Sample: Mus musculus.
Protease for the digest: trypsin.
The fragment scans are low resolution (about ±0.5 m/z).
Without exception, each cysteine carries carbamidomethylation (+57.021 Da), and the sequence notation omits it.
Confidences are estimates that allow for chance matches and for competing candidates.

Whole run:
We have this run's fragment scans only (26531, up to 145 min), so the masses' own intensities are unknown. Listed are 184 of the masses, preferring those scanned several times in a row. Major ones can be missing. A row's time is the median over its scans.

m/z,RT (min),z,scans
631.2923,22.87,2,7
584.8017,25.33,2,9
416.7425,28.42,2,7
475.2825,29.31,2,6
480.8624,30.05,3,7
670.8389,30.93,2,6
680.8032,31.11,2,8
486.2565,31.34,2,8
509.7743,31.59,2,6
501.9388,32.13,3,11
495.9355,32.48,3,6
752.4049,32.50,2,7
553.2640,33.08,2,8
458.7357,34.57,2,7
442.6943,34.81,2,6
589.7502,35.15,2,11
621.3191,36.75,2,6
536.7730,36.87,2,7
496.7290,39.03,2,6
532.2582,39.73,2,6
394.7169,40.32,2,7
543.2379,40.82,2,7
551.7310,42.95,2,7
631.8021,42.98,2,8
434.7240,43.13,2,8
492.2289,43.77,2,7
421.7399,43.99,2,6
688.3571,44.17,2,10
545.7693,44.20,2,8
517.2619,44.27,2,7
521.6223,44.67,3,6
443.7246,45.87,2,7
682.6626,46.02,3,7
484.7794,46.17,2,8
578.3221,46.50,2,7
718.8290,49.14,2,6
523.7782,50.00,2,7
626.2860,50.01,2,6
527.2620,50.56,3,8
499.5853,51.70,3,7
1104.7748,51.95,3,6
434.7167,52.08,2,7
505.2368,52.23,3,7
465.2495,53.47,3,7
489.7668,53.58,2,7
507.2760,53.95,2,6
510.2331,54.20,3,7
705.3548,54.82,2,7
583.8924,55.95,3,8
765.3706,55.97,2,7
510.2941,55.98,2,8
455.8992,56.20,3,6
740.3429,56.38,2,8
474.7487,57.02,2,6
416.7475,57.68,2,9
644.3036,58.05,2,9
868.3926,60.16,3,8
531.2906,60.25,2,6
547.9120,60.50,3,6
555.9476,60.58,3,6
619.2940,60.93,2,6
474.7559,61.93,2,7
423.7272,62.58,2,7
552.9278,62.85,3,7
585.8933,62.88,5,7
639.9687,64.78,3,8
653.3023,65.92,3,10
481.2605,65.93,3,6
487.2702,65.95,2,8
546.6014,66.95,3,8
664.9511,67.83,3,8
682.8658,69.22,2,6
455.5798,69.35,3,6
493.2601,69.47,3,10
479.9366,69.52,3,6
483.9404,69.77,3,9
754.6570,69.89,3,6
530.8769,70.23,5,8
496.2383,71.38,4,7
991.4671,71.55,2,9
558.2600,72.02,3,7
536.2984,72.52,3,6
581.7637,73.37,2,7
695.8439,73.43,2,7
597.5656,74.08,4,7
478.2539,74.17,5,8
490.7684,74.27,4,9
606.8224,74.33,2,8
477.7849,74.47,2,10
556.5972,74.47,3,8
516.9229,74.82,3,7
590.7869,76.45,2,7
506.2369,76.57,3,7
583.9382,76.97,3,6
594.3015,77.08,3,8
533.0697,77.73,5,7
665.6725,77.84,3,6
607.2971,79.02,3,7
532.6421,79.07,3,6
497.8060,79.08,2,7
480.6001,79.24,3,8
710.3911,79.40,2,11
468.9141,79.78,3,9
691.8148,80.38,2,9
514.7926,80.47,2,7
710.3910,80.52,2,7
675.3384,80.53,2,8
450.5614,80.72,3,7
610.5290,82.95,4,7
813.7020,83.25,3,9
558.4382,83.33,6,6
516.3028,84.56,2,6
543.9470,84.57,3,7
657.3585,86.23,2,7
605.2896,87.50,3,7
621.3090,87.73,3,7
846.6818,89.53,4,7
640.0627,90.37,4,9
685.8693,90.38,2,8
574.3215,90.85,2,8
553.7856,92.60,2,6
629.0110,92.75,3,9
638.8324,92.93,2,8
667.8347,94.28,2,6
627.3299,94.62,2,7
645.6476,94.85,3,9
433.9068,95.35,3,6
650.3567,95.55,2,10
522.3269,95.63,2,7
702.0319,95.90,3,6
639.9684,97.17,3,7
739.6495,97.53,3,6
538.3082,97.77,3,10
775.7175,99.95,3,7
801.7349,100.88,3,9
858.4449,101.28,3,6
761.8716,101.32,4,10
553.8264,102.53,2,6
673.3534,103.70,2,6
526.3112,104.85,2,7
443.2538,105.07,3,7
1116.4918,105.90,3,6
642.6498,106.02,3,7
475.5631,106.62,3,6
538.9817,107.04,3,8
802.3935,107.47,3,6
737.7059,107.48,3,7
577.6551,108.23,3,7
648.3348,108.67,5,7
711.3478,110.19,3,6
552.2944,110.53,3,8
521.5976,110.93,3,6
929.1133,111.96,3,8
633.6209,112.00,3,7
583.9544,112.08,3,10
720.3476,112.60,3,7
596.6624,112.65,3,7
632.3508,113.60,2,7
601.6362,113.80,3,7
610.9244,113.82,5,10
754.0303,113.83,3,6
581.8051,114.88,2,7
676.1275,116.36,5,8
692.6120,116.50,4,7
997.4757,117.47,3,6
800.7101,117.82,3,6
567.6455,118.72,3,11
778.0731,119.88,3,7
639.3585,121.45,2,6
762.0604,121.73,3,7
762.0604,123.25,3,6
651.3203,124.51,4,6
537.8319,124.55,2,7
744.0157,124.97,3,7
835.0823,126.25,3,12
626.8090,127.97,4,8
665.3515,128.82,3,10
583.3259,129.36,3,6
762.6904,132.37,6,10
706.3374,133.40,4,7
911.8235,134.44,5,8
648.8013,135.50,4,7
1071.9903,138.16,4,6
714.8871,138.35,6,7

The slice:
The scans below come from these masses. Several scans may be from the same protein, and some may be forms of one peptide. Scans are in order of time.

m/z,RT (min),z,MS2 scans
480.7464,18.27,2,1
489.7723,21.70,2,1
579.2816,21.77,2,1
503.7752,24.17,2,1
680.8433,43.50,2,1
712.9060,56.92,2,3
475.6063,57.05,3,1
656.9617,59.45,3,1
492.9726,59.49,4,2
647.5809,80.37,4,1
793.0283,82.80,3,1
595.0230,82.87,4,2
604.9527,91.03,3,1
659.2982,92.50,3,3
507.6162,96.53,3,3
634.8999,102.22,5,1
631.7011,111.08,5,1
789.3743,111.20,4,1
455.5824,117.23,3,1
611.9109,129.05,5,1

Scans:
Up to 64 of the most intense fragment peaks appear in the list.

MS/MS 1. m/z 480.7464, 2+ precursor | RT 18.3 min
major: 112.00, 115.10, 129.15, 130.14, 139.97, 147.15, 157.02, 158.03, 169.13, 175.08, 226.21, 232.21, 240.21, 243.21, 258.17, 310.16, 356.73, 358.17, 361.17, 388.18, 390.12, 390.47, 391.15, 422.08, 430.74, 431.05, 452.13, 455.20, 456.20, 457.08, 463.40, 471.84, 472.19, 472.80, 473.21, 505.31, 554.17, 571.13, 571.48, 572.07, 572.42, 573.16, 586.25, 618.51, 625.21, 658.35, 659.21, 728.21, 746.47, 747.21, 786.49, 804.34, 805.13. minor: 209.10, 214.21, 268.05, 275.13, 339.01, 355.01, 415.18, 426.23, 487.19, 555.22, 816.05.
Suggested sequence: RGLEDSQR - high, 99%
Source protein: Inhibitor of carbonic anhydrase (Inhca, Q9DBD0)
Peak identities:
| m/z | ion |
|---|---|
| 129.15 | a1 |
| 157.02 | y1-H2O |
| 175.08 | y1 |
| 214.21 | b2 |
| 310.16 | b3-NH3 |
| 390.12 | y3 |
| 456.20 | b4 |
| 471.84 | precursor-H2O(2+) |
| 487.19 | y4-H2O |
| 505.31 | y4 |
| 571.13 | b5 |
| 658.35 | b6 |
| 659.21 | b6 isotope |
| 747.21 | y6 |
| 786.49 | b7 |
| 804.34 | y7 |

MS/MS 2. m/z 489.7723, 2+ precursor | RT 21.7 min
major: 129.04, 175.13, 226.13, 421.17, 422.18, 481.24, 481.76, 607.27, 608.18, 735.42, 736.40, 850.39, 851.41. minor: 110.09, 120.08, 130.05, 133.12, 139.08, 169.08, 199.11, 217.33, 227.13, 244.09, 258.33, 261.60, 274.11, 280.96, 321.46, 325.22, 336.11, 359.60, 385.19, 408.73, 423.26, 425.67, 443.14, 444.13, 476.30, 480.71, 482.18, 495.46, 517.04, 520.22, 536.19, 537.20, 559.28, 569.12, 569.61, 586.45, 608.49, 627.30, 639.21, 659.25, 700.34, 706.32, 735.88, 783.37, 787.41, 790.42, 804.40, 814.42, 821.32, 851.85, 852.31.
Suggested sequence: KDKADFVR - high, 99%
Source protein: Inhibitor of carbonic anhydrase (Inhca, Q9DBD0)
Peak identities:
| m/z | ion |
|---|---|
| 120.08 | imm. F |
| 175.13 | y1 |
| 226.13 | b2-H2O |
| 244.09 | b2 |
| 274.11 | y2 |
| 421.17 | y3 |
| 422.18 | y3 isotope |
| 425.67 | y7(2+) |
| 443.14 | b4 |
| 480.71 | precursor-H2O(2+) |
| 481.76 | precursor-NH3(2+) |
| 536.19 | y4 |
| 607.27 | y5 |
| 608.18 | y5 isotope |
| 735.42 | y6 |
| 787.41 | b7-NH3 |
| 804.40 | b7 |
| 850.39 | y7 |
| 851.41 | y7 isotope |

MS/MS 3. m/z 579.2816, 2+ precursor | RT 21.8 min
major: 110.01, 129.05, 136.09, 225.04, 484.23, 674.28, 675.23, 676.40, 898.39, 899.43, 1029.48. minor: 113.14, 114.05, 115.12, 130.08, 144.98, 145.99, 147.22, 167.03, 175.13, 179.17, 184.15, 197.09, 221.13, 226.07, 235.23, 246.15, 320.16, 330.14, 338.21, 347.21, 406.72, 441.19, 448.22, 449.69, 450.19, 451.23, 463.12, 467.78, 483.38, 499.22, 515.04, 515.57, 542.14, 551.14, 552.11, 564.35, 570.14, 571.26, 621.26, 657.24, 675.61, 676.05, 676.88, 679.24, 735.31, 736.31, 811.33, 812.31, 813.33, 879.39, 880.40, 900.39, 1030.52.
Suggested sequence: KMSHPECIR - high, 99%
Source protein: Inhibitor of carbonic anhydrase (Inhca, Q9DBD0)
Peak identities:
| m/z | ion |
|---|---|
| 110.01 | imm. H |
| 175.13 | y1 |
| 330.14 | b3-NH3 |
| 347.21 | b3 |
| 448.22 | y3 |
| 449.69 | y7(2+) |
| 484.23 | b4 |
| 571.26 | precursor-NH3(2+) |
| 657.24 | y5-NH3 |
| 674.28 | y5 |
| 675.23 | y5 isotope |
| 811.33 | y6 |
| 812.31 | y6 isotope |
| 880.40 | y7-H2O |
| 898.39 | y7 |
| 1029.48 | y8 |
| 1030.52 | y8 isotope |

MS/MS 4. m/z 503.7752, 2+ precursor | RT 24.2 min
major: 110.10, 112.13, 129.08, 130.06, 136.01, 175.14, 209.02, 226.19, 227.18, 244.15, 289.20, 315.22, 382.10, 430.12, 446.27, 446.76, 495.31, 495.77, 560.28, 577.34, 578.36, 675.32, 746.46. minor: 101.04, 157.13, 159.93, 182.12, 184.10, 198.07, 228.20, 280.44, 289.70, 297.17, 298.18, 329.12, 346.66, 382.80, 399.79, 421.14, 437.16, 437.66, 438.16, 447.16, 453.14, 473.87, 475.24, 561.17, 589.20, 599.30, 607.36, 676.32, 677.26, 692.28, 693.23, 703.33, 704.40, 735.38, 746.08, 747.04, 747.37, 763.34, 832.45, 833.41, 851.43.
Suggested sequence: DKADFVRR - high, 99%
Source protein: Inhibitor of carbonic anhydrase (Inhca, Q9DBD0)
Peak identities:
| m/z | ion |
|---|---|
| 157.13 | y1-H2O |
| 175.14 | y1 |
| 226.19 | b2-H2O |
| 244.15 | b2 |
| 289.20 | y4(2+) or b5(2+) |
| 297.17 | b3-H2O |
| 315.22 | b3 |
| 346.66 | y5(2+) |
| 430.12 | b4 or y3 |
| 446.27 | y7(2+) |
| 560.28 | b5-NH3 or y4-NH3 |
| 577.34 | y4 or b5 |
| 675.32 | y5-NH3 |
| 692.28 | y5 |
| 746.46 | y6-NH3 |
| 763.34 | y6 |
| 832.45 | b7 |
| 833.41 | b7 isotope |

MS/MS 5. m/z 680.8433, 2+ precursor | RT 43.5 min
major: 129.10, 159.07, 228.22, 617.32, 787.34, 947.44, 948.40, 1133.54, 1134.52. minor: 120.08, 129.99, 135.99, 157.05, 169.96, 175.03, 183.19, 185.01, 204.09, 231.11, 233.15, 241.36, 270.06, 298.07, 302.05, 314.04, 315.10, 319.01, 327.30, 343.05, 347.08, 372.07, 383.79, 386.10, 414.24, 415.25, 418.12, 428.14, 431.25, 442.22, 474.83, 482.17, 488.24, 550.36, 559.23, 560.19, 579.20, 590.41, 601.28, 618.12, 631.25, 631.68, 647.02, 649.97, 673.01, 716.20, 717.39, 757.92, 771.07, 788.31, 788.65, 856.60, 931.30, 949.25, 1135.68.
Suggested sequence: VKWCAVGQQER - high, 99%
Source protein: Inhibitor of carbonic anhydrase (Inhca, Q9DBD0)
Peak identities:
| m/z | ion |
|---|---|
| 157.05 | y1-H2O |
| 159.07 | imm. W |
| 175.03 | y1 |
| 228.22 | b2 |
| 414.24 | b3 |
| 560.19 | y4 |
| 617.32 | y5 |
| 618.12 | y5 isotope |
| 631.68 | y10(2+) |
| 787.34 | y7 |
| 947.44 | y8 |
| 948.40 | y8 isotope |
| 1133.54 | y9 |
| 1134.52 | y9 isotope |

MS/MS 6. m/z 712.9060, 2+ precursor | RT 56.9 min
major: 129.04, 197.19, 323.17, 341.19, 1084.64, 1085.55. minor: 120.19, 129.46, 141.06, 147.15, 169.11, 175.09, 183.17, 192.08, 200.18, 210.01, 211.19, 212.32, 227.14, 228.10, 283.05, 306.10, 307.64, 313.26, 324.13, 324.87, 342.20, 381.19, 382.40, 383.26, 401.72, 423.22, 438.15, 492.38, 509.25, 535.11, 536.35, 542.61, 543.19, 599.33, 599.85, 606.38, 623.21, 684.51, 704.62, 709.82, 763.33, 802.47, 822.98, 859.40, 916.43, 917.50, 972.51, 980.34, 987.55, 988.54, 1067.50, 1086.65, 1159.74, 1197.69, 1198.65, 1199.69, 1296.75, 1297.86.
Suggested sequence: KVLPAGGPAVTCVR - high, 99%
Source protein: Inhibitor of carbonic anhydrase (Inhca, Q9DBD0)
Peak identities:
| m/z | ion |
|---|---|
| 175.09 | y1 |
| 200.18 | a2 |
| 210.01 | b2-H2O |
| 211.19 | b2-NH3 |
| 228.10 | b2 |
| 313.26 | a3 |
| 323.17 | b3-H2O |
| 341.19 | b3 |
| 401.72 | y7(2+) |
| 438.15 | b4 |
| 492.38 | b5-NH3 |
| 509.25 | b5 |
| 535.11 | y4 |
| 543.19 | y11(2+) |
| 599.33 | y12(2+) |
| 606.38 | b7-NH3 |
| 623.21 | b7 |
| 802.47 | y7 |
| 859.40 | y8 |
| 916.43 | y9 |
| 917.50 | y9 isotope |
| 987.55 | y10 |
| 988.54 | y10 isotope |
| 1067.50 | y11-NH3 |
| 1084.64 | y11 |
| 1085.55 | y11 isotope |
| 1197.69 | y12 |
| 1198.65 | y12 isotope |
| 1296.75 | y13 |
| 1297.86 | y13 isotope |

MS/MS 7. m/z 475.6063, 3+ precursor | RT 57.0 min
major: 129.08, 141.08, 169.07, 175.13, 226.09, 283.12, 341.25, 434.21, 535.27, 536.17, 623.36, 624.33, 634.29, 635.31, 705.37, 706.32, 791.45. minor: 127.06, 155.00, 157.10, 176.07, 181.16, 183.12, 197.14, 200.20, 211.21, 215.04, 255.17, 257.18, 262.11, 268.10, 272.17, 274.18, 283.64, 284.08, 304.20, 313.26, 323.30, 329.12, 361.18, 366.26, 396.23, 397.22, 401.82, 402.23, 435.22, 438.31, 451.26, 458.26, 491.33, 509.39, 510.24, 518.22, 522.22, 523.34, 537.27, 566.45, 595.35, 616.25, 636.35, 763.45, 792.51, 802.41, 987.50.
Same neutral mass as scan 6, at another charge and at about the same time. The peaks in common include that scan's b4, b5, b7, y1, y4, y7, y7(2+) and y10.
Suggested sequence: KVLPAGGPAVTCVR - high, 99%
Source protein: Inhibitor of carbonic anhydrase (Inhca, Q9DBD0)
Peak identities:
| m/z | ion |
|---|---|
| 157.10 | y1-H2O |
| 175.13 | y1 |
| 200.20 | a2 |
| 255.17 | b5(2+) |
| 257.18 | y2-NH3 |
| 268.10 | y4(2+) |
| 274.18 | y2 |
| 283.64 | b6(2+) |
| 313.26 | a3 |
| 323.30 | b3-H2O |
| 341.25 | b3 |
| 396.23 | b9(2+) |
| 401.82 | y7(2+) |
| 434.21 | y3 |
| 435.22 | y3 isotope |
| 438.31 | b4 |
| 491.33 | b5-H2O |
| 509.39 | b5 |
| 518.22 | y4-NH3 |
| 535.27 | y4 |
| 536.17 | y4 isotope |
| 566.45 | b6 |
| 616.25 | y5-H2O |
| 623.36 | b7 |
| 624.33 | b7 isotope |
| 634.29 | y5 |
| 635.31 | y5 isotope |
| 705.37 | y6 |
| 706.32 | y6 isotope |
| 791.45 | b9 |
| 792.51 | b9 isotope |
| 802.41 | y7 |
| 987.50 | y10 |

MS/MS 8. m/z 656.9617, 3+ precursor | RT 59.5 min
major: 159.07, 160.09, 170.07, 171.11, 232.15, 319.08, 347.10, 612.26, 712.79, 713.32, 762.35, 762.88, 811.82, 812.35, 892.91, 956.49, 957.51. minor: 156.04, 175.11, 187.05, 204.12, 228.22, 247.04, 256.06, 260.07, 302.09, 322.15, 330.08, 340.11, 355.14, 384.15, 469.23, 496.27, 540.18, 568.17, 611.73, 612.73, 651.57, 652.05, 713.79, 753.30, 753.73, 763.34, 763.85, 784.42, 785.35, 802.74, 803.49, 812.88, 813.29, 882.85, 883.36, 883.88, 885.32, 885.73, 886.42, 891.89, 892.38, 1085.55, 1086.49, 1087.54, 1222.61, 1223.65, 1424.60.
Suggested sequence: WCVVSDHEATKCSSFR - high, 99%
Source protein: Inhibitor of carbonic anhydrase (Inhca, Q9DBD0)
Peak identities:
| m/z | ion |
|---|---|
| 159.07 | imm. W |
| 175.11 | y1 |
| 319.08 | a2 |
| 322.15 | y2 |
| 330.08 | b2-NH3 |
| 347.10 | b2 |
| 496.27 | y4 |
| 612.26 | y10(2+) |
| 712.79 | y12(2+) |
| 753.30 | y13-H2O(2+) |
| 762.35 | y13(2+) |
| 784.42 | y6 |
| 812.35 | y14(2+) |
| 882.85 | y15-H2O(2+) |
| 885.32 | y7 |
| 892.38 | y15(2+) |
| 956.49 | y8 |
| 1085.55 | y9 |
| 1086.49 | y9 isotope |
| 1222.61 | y10 |
| 1424.60 | y12 |

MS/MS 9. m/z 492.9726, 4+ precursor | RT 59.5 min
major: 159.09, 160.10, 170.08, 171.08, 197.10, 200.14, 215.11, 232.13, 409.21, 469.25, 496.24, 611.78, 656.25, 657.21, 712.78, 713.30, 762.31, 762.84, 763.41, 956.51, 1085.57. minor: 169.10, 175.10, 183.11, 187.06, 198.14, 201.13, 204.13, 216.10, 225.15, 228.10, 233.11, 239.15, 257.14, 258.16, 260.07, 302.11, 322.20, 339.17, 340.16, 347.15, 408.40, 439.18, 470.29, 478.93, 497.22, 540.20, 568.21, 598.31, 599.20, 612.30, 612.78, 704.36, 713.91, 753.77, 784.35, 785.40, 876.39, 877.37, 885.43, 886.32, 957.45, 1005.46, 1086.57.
Same neutral mass as scan 8, in a different charge state and at about the same time. The peaks in common include scan 8's y2, y4, y6, y7, y8, y9, y10(2+) and y13(2+).
Suggested sequence: WCVVSDHEATKCSSFR - high, 99%
Source protein: Inhibitor of carbonic anhydrase (Inhca, Q9DBD0)
Peak identities:
| m/z | ion |
|---|---|
| 159.09 | imm. W |
| 175.10 | y1 |
| 322.20 | y2 |
| 347.15 | b2 |
| 409.21 | y3 |
| 478.93 | y8(2+) |
| 496.24 | y4 |
| 497.22 | y4 isotope |
| 611.78 | y10(2+) |
| 656.25 | y5 |
| 713.30 | y12(2+) |
| 762.84 | y13(2+) |
| 784.35 | y6 |
| 885.43 | y7 |
| 886.32 | y7 isotope |
| 956.51 | y8 |
| 957.45 | y8 isotope |
| 1085.57 | y9 |
| 1086.57 | y9 isotope |

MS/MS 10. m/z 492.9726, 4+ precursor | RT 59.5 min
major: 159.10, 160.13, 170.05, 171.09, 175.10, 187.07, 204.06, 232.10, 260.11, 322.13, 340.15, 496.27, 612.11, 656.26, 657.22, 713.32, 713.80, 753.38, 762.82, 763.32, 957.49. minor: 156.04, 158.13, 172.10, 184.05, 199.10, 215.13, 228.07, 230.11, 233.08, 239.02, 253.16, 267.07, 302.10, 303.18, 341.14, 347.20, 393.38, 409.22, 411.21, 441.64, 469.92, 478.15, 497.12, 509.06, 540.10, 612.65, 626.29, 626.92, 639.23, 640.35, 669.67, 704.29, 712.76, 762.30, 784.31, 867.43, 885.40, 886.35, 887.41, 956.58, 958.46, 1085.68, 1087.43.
The same precursor as scan 9 and at about the same time. Recurring here: scan 9's y4, y5, y6, y7, y8, y9, y10(2+) and y13(2+).
Suggested sequence: WCVVSDHEATKCSSFR - high, 99%
Source protein: Inhibitor of carbonic anhydrase (Inhca, Q9DBD0)
Peak identities:
| m/z | ion |
|---|---|
| 158.13 | y1-NH3 |
| 159.10 | imm. W |
| 175.10 | y1 |
| 322.13 | y2 |
| 347.20 | b2 |
| 409.22 | y3 |
| 478.15 | y4-H2O |
| 496.27 | y4 |
| 497.12 | y4 isotope |
| 612.11 | y10(2+) |
| 639.23 | y5-NH3 |
| 656.26 | y5 |
| 669.67 | y11(2+) |
| 712.76 | y12(2+) |
| 762.82 | y13(2+) |
| 784.31 | y6 |
| 885.40 | y7 |
| 956.58 | y8 |
| 1085.68 | y9 |

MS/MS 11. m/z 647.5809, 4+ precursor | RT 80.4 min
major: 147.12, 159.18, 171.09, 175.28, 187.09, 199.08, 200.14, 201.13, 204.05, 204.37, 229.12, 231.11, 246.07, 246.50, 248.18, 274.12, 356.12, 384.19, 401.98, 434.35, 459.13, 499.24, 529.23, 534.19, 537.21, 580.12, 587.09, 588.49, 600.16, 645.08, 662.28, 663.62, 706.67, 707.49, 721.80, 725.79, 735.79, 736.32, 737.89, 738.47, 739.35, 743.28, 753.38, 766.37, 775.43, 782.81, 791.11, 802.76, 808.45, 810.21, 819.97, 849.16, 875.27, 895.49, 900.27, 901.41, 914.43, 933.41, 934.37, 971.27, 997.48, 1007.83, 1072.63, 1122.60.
Suggested sequence: CLVEKGDVAFMKHPTVLQNTDGK - high, 99%
Source protein: Inhibitor of carbonic anhydrase (Inhca, Q9DBD0)
Peak identities:
| m/z | ion |
|---|---|
| 147.12 | y1 |
| 187.09 | y2-NH3 or b3(2+) |
| 204.05 | y2 |
| 246.07 | a2 |
| 274.12 | b2 |
| 401.98 | b7(2+) |
| 534.19 | y5 |
| 662.28 | y6 |
| 775.43 | y7 |
| 808.45 | y14(2+) |
| 810.21 | y22(3+) |
| 1072.63 | y10 |

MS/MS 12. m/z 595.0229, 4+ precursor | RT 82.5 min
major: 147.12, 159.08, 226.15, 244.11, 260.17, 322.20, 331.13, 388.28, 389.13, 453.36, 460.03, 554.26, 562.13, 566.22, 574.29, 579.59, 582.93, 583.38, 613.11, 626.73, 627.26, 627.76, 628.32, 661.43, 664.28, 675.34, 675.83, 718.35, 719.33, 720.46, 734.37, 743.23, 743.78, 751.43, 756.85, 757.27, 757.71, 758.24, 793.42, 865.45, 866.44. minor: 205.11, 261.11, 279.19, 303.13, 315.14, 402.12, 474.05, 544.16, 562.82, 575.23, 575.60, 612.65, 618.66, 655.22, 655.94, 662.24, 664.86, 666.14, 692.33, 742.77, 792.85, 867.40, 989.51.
Suggested sequence: GTDKCACSSREPYFGSWGALK - high, 99%
Source protein: Inhibitor of carbonic anhydrase (Inhca, Q9DBD0)
Peak identities:
| m/z | ion |
|---|---|
| 147.12 | y1 |
| 260.17 | y2 |
| 331.13 | y3 |
| 388.28 | y4 |
| 389.13 | y4 isotope |
| 402.12 | b4 |
| 562.13 | b5 or b10(2+) |
| 574.29 | y5 |
| 575.23 | y5 isotope |
| 626.73 | b11(2+) |
| 661.43 | y6 |
| 662.24 | y6 isotope |
| 675.34 | b12(2+) |
| 718.35 | y7 |
| 719.33 | y7 isotope |
| 756.85 | b13(2+) |
| 792.85 | y14(2+) |
| 865.45 | y8 |
| 866.44 | y8 isotope |

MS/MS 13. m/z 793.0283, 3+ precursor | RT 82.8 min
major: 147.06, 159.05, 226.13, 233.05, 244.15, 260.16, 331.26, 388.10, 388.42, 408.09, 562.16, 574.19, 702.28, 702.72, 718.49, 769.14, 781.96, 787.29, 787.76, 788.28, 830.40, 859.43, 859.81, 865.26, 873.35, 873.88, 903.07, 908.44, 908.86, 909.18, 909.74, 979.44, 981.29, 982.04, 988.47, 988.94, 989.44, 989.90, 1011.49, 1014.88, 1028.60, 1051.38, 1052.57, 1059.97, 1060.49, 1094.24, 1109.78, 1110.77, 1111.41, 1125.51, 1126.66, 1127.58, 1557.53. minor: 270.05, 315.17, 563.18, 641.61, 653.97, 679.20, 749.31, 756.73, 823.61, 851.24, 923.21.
Same neutral mass as scan 12, at another charge and at about the same time. Shared peaks include that scan's b13(2+), y1, y2, y3, y4, y5, y7 and y8.
Suggested sequence: GTDKCACSSREPYFGSWGALK - high, 99%
Source protein: Inhibitor of carbonic anhydrase (Inhca, Q9DBD0)
Peak identities:
| m/z | ion |
|---|---|
| 147.06 | y1 |
| 260.16 | y2 |
| 331.26 | y3 |
| 388.42 | y4 |
| 562.16 | b5 or b10(2+) |
| 574.19 | y5 |
| 702.28 | y18(3+) |
| 718.49 | y7 |
| 749.31 | y13(2+) |
| 756.73 | b13(2+) |
| 787.29 | precursor-H2O(3+) |
| 830.40 | b14(2+) |
| 865.26 | y8 |
| 873.35 | y15(2+) |
| 908.44 | y16(2+) |
| 988.94 | y17(2+) |
| 1011.49 | y9-NH3 |
| 1014.88 | b18-H2O(2+) |
| 1028.60 | y9 |
| 1125.51 | y10 |
| 1126.66 | y10 isotope |

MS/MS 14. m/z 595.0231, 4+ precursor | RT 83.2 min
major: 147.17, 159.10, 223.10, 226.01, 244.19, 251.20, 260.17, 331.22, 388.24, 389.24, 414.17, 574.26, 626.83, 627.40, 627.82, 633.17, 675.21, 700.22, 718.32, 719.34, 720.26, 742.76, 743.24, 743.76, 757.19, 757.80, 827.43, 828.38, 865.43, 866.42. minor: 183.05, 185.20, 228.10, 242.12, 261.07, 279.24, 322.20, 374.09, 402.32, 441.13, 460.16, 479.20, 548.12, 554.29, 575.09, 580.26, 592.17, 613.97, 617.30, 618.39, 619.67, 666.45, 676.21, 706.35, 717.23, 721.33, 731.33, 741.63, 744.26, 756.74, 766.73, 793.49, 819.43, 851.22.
The same neutral mass as scan 13, at another charge and at about the same time. Recurring here: scan 13's b13(2+), y1, y2, y3, y4, y5, y7 and y8.
Suggested sequence: GTDKCACSSREPYFGSWGALK - high, 99%
Source protein: Inhibitor of carbonic anhydrase (Inhca, Q9DBD0)
Peak identities:
| m/z | ion |
|---|---|
| 147.17 | y1 |
| 260.17 | y2 |
| 331.22 | y3 |
| 388.24 | y4 |
| 574.26 | y5 |
| 575.09 | y5 isotope |
| 626.83 | b11(2+) |
| 633.17 | b6 |
| 675.21 | b12(2+) |
| 718.32 | y7 |
| 719.34 | y7 isotope |
| 756.74 | b13(2+) |
| 865.43 | y8 |

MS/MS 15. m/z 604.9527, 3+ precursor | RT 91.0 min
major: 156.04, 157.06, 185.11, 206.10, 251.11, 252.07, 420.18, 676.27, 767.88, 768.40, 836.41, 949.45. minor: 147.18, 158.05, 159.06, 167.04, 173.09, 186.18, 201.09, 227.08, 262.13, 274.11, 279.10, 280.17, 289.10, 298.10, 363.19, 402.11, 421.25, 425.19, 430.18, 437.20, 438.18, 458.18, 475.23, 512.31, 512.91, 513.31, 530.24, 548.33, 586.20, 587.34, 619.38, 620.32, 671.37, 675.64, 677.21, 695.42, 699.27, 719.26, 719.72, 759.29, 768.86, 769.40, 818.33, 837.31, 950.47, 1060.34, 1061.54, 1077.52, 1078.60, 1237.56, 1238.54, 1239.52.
Suggested sequence: MFPSLCQLCAGKGTDK - high, 99%
Source protein: Inhibitor of carbonic anhydrase (Inhca, Q9DBD0)
Peak identities:
| m/z | ion |
|---|---|
| 147.18 | y1 |
| 251.11 | a2 |
| 262.13 | y2 |
| 279.10 | b2 |
| 363.19 | y3 |
| 402.11 | y4-H2O |
| 420.18 | y4 |
| 421.25 | y4 isotope |
| 475.23 | y9(2+) |
| 512.31 | y14(3+) |
| 548.33 | y5 |
| 619.38 | y11(2+) |
| 675.64 | y12(2+) |
| 719.72 | y13(2+) |
| 818.33 | y8-H2O |
| 836.41 | y8 |
| 837.31 | y8 isotope |
| 949.45 | y9 |
| 950.47 | y9 isotope |
| 1077.52 | y10 |
| 1237.56 | y11 |
| 1238.54 | y11 isotope |

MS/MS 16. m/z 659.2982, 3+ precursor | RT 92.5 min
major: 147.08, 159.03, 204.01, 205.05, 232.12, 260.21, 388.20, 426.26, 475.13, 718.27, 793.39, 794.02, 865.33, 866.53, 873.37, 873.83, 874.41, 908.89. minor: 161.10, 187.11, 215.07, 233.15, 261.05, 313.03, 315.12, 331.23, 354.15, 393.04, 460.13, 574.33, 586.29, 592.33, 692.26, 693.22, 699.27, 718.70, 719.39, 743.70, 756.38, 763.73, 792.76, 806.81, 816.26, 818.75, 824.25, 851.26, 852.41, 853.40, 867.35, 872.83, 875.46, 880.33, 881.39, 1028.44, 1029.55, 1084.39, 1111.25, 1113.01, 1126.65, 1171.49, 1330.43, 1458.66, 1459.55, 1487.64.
Relative to scan 12, this peptide measures about 401.19 Da lighter. The peaks in common include that scan's y1, y2, y3, y4, y5, y7 and y8. Shifted by that mass, divided by the ion's charge: that scan's b11(2+) to 426.26 (b7(2+) here), b12(2+) to 475.13 (b8(2+) here).
Suggested sequence: CACSSREPYFGSWGALK - high, 99%
Source protein: Inhibitor of carbonic anhydrase (Inhca, Q9DBD0)
Peak identities:
| m/z | ion |
|---|---|
| 147.08 | y1 |
| 159.03 | imm. W |
| 204.01 | a2 |
| 232.12 | b2 |
| 260.21 | y2 |
| 331.23 | y3 |
| 388.20 | y4 |
| 426.26 | b7(2+) |
| 475.13 | b8(2+) |
| 574.33 | y5 |
| 718.27 | y7 |
| 793.39 | y14(2+) |
| 851.26 | b7 |
| 865.33 | y8 |
| 873.37 | y15(2+) |
| 908.89 | y16(2+) |
| 1028.44 | y9 |
| 1111.25 | b9 |

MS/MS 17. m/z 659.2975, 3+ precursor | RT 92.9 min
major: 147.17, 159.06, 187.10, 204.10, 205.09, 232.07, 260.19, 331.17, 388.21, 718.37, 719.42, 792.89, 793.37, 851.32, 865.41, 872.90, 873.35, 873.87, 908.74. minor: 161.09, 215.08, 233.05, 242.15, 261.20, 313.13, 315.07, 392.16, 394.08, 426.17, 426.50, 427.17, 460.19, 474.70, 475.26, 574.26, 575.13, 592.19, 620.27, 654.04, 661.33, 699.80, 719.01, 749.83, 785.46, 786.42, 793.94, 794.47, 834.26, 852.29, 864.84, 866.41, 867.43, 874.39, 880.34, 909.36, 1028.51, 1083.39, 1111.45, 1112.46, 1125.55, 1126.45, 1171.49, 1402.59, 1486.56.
Same precursor as scan 16 and at about the same time. The peaks in common include scan 16's y3, y4, y5, y7, y8, y9, y15(2+) and y16(2+).
Suggested sequence: CACSSREPYFGSWGALK - high, 99%
Source protein: Inhibitor of carbonic anhydrase (Inhca, Q9DBD0)
Peak identities:
| m/z | ion |
|---|---|
| 147.17 | y1 |
| 159.06 | imm. W |
| 204.10 | a2 |
| 232.07 | b2 |
| 242.15 | y2-H2O |
| 260.19 | y2 |
| 313.13 | y3-H2O |
| 331.17 | y3 |
| 388.21 | y4 |
| 392.16 | b3 |
| 426.17 | b7(2+) |
| 474.70 | b8(2+) |
| 574.26 | y5 |
| 575.13 | y5 isotope |
| 661.33 | y6 |
| 718.37 | y7 |
| 749.83 | y13(2+) |
| 792.89 | y14(2+) |
| 834.26 | b7-NH3 |
| 851.32 | b7 |
| 865.41 | y8 |
| 866.41 | y8 isotope |
| 873.35 | y15(2+) |
| 908.74 | y16(2+) |
| 1028.51 | y9 |
| 1111.45 | b9 |
| 1112.46 | b9 isotope |
| 1125.55 | y10 |
| 1402.59 | b12 |

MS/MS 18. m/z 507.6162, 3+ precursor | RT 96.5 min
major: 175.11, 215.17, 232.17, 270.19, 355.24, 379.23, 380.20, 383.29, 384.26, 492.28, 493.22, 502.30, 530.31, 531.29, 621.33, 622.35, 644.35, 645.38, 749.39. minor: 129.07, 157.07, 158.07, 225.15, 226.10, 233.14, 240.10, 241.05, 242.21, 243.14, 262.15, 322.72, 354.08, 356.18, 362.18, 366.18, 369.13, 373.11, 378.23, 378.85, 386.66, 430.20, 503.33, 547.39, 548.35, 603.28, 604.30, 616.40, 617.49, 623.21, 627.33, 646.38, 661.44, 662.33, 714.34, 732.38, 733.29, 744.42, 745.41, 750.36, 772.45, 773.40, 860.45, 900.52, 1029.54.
Suggested sequence: RILFNQQELFGR - high, 99%
Source protein: Inhibitor of carbonic anhydrase (Inhca, Q9DBD0)
Peak identities:
| m/z | ion |
|---|---|
| 129.07 | a1 |
| 157.07 | y1-H2O |
| 158.07 | y1-NH3 |
| 175.11 | y1 |
| 215.17 | y2-NH3 |
| 232.17 | y2 |
| 242.21 | a2 |
| 270.19 | b2 |
| 322.72 | b5(2+) |
| 355.24 | a3 |
| 362.18 | y3-NH3 |
| 379.23 | y3 |
| 380.20 | y3 isotope |
| 383.29 | b3 |
| 384.26 | b3 isotope |
| 386.66 | b6(2+) |
| 430.20 | y7-H2O(2+) |
| 492.28 | y4 |
| 493.22 | y4 isotope |
| 530.31 | b4 |
| 531.29 | b4 isotope |
| 603.28 | y5-H2O |
| 616.40 | a5 |
| 621.33 | y5 |
| 622.35 | y5 isotope |
| 627.33 | b5-NH3 |
| 644.35 | b5 |
| 732.38 | y6-NH3 |
| 733.29 | y6-NH3 isotope |
| 749.39 | y6 |
| 750.36 | y6 isotope |
| 772.45 | b6 |
| 773.40 | b6 isotope |
| 860.45 | y7-NH3 |
| 900.52 | b7 |
| 1029.54 | b8 |

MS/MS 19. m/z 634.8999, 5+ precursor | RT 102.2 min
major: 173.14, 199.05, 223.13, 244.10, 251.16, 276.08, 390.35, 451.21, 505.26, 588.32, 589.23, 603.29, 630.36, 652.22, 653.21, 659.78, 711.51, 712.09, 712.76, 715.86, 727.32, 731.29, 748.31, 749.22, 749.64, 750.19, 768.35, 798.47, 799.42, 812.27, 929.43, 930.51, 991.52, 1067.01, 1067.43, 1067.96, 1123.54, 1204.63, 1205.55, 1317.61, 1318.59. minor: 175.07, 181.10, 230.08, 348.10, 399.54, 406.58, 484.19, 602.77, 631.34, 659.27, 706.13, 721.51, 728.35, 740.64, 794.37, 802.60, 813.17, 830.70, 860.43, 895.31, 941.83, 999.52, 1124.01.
Suggested sequence: HLTVFEAMPTKADRDQYELLCM(ox)DNTR - high, 99%
Source protein: Inhibitor of carbonic anhydrase (Inhca, Q9DBD0)
Peak identities:
| m/z | ion |
|---|---|
| 175.07 | y1 |
| 223.13 | a2 |
| 251.16 | b2 |
| 276.08 | y2 |
| 451.21 | b4 |
| 505.26 | y4 |
| 652.22 | y5 |
| 653.21 | y5 isotope |
| 715.86 | y17(3+) |
| 721.51 | b13(2+) |
| 727.32 | b6 |
| 728.35 | b6 isotope |
| 748.31 | y18(3+) |
| 749.64 | b19(3+) |
| 798.47 | b7 |
| 799.42 | b14(2+) |
| 812.27 | y6 |
| 813.17 | y6 isotope |
| 929.43 | b8 |
| 1067.43 | b18(2+) |
| 1123.54 | b19(2+) |

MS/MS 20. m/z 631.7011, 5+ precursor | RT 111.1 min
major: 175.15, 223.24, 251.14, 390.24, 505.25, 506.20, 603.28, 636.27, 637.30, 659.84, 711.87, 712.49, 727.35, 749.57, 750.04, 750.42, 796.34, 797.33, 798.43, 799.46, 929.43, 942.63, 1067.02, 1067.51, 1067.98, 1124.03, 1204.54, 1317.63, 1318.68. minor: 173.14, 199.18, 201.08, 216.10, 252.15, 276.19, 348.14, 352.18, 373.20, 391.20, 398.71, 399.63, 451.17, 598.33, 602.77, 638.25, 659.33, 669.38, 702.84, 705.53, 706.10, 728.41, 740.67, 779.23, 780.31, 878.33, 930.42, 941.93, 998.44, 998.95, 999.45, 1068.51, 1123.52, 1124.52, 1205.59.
Against scan 19, the neutral mass is about 15.99 Da lighter. Shared peaks include scan 19's b7, b8, b18(2+), b19(2+), b19(3+), y1, y2 and y4. Shifted by that mass: scan 19's y5 to 636.27, y6 to 796.34.
Suggested sequence: HLTVFEAMPTKADRDQYELLCMDNTR - high, 99%
Source protein: Inhibitor of carbonic anhydrase (Inhca, Q9DBD0)
Peak identities:
| m/z | ion |
|---|---|
| 175.15 | y1 |
| 223.24 | a2 |
| 251.14 | b2 |
| 276.19 | y2 |
| 352.18 | b3 |
| 373.20 | y3-NH3 |
| 390.24 | y3 |
| 391.20 | y3 isotope |
| 398.71 | y6(2+) |
| 451.17 | b4 |
| 505.25 | y4 |
| 506.20 | y4 isotope |
| 598.33 | b5 |
| 636.27 | y5 |
| 637.30 | y5 isotope |
| 711.87 | b18(3+) |
| 712.49 | b13-H2O(2+) |
| 727.35 | b6 |
| 749.57 | b19(3+) |
| 779.23 | y6-NH3 or y12(2+) |
| 796.34 | y6 |
| 797.33 | y6 isotope |
| 798.43 | b7 |
| 929.43 | b8 |
| 930.42 | b8 isotope |
| 998.44 | a9 |
| 1067.02 | b18(2+) |
| 1124.03 | b19(2+) |

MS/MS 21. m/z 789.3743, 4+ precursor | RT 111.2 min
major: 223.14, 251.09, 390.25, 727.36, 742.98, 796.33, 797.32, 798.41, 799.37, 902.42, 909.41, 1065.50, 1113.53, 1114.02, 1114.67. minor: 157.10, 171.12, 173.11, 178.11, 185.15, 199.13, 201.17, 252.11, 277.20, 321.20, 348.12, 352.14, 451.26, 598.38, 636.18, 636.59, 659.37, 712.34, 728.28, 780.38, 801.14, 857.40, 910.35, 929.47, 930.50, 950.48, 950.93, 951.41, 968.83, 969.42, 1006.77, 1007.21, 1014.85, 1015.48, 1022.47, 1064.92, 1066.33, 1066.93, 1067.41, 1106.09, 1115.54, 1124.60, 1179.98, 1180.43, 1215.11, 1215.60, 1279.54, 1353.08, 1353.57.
Same neutral mass as scan 20, in a different charge state and at about the same time. Shared peaks include scan 20's b5, b6, b7, b8, b18(2+), y3, y5 and y6.
Suggested sequence: HLTVFEAMPTKADRDQYELLCMDNTR - high, 99%
Source protein: Inhibitor of carbonic anhydrase (Inhca, Q9DBD0)
Peak identities:
| m/z | ion |
|---|---|
| 157.10 | y1-H2O |
| 223.14 | a2 |
| 251.09 | b2 |
| 352.14 | b3 |
| 390.25 | y3 |
| 451.26 | b4 |
| 598.38 | b5 |
| 636.18 | y5 |
| 727.36 | b6 |
| 728.28 | b6 isotope |
| 742.98 | y18(3+) |
| 780.38 | b7-H2O |
| 796.33 | y6 |
| 797.32 | y6 isotope |
| 798.41 | b7 |
| 902.42 | y22(3+) |
| 909.41 | y7 |
| 910.35 | y7 isotope |
| 929.47 | b8 |
| 950.48 | y15(2+) |
| 968.83 | y24(3+) |
| 1006.77 | y25(3+) |
| 1014.85 | y16(2+) |
| 1022.47 | y8 |
| 1064.92 | y17(2+) |
| 1066.93 | b18(2+) |
| 1113.53 | y18(2+) |
| 1114.67 | b19-H2O(2+) |
| 1179.98 | b20(2+) |
| 1279.54 | y21(2+) |
| 1353.08 | y22(2+) |

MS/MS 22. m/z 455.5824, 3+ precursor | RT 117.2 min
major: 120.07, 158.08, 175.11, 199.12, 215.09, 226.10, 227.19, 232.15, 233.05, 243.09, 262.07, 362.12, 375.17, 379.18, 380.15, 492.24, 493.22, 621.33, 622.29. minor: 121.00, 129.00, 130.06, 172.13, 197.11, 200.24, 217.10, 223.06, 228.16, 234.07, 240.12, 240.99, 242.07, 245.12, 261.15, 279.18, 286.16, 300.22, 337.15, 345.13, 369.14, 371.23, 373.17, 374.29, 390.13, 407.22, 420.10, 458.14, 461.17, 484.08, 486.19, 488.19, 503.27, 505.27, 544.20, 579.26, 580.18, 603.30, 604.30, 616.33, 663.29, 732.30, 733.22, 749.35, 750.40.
Relative to scan 18, this peptide measures about 156.10 Da lighter. The peaks in common include scan 18's y1, y2, y3, y4, y5 and y6. Shifted by that mass: that scan's b3 to 227.19 (b2 here), b4 to 374.29 (b3 here), b5 to 488.19 (b4 here), b6 to 616.33 (b5 here).
Suggested sequence: ILFNQQELFGR - high, 99%
Source protein: Inhibitor of carbonic anhydrase (Inhca, Q9DBD0)
Peak identities:
| m/z | ion |
|---|---|
| 120.07 | imm. F |
| 158.08 | y1-NH3 |
| 175.11 | y1 |
| 199.12 | a2 |
| 215.09 | y2-NH3 |
| 227.19 | b2 |
| 232.15 | y2 |
| 374.29 | b3 |
| 375.17 | y6(2+) |
| 379.18 | y3 |
| 380.15 | y3 isotope |
| 488.19 | b4 |
| 492.24 | y4 |
| 493.22 | y4 isotope |
| 603.30 | y5-H2O |
| 616.33 | b5 |
| 621.33 | y5 |
| 622.29 | y5 isotope |
| 749.35 | y6 |
| 750.40 | y6 isotope |

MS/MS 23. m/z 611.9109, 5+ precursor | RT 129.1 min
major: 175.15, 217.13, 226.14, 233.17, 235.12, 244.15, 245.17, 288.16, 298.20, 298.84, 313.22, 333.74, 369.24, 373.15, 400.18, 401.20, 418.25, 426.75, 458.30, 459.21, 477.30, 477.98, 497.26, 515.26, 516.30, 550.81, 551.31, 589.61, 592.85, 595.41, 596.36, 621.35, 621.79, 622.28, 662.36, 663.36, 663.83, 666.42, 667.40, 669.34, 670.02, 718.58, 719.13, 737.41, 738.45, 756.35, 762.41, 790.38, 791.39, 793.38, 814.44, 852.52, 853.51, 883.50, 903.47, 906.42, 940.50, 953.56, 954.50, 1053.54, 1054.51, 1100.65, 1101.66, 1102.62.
Suggested sequence: DKSSPFQLFGSPHGEDLLFTDAAHGLLR - high, 99%
Source protein: Inhibitor of carbonic anhydrase (Inhca, Q9DBD0)
Peak identities:
| m/z | ion |
|---|---|
| 175.15 | y1 |
| 226.14 | b2-H2O |
| 244.15 | b2 |
| 288.16 | y2 |
| 298.20 | y5(2+) |
| 313.22 | b3-H2O |
| 333.74 | y6(2+) |
| 369.24 | y7(2+) |
| 400.18 | b4-H2O |
| 418.25 | b4 |
| 426.75 | y8(2+) |
| 458.30 | y4 |
| 459.21 | y4 isotope |
| 497.26 | b5-H2O |
| 515.26 | b5 |
| 516.30 | b5 isotope |
| 550.81 | y10(2+) |
| 595.41 | y5 |
| 596.36 | y5 isotope |
| 662.36 | b6 |
| 666.42 | y6 |
| 667.40 | y6 isotope |
| 718.58 | y20(3+) |
| 737.41 | y7 |
| 738.45 | y7 isotope |
| 756.35 | y21(3+) |
| 762.41 | a7 |
| 790.38 | b7 |
| 791.39 | b7 isotope |
| 814.44 | y15(2+) |
| 852.52 | y8 |
| 853.51 | y8 isotope |
| 903.47 | b8 |
| 953.56 | y9 |
| 954.50 | y9 isotope |
| 1100.65 | y10 |
| 1101.66 | y10 isotope |

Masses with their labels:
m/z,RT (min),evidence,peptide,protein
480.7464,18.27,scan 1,RGLEDSQR,Inhca
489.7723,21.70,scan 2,KDKADFVR,Inhca
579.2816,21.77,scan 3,KMSHPECIR,Inhca
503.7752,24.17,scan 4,DKADFVRR,Inhca
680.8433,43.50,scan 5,VKWCAVGQQER,Inhca
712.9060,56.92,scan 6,KVLPAGGPAVTCVR,Inhca
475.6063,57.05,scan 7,KVLPAGGPAVTCVR,Inhca
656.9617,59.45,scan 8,WCVVSDHEATKCSSFR,Inhca
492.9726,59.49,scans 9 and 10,WCVVSDHEATKCSSFR,Inhca
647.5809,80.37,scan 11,CLVEKGDVAFMKHPTVLQNTDGK,Inhca
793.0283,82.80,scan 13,GTDKCACSSREPYFGSWGALK,Inhca
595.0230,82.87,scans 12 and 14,GTDKCACSSREPYFGSWGALK,Inhca
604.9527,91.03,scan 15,MFPSLCQLCAGKGTDK,Inhca
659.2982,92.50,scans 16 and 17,CACSSREPYFGSWGALK,Inhca
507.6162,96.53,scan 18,RILFNQQELFGR,Inhca
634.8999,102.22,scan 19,HLTVFEAMPTKADRDQYELLCM(ox)DNTR,Inhca
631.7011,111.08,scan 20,HLTVFEAMPTKADRDQYELLCMDNTR,Inhca
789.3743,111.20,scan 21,HLTVFEAMPTKADRDQYELLCMDNTR,Inhca
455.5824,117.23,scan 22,ILFNQQELFGR,Inhca
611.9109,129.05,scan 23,DKSSPFQLFGSPHGEDLLFTDAAHGLLR,Inhca

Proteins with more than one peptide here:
- Scans 1, 2, 3, 4, 5, 6, 7, 8, 9, 10, 11, 12, 13, 14, 15, 16, 17, 18, 19, 20, 21, 22 and 23: 15 peptides of Inhibitor of carbonic anhydrase (Inhca, Q9DBD0). These scans cover residues 27-42, 47-69, 180-212, 226-251, 296-323, 347-365, 545-567 and 613-632 of its 700 residues.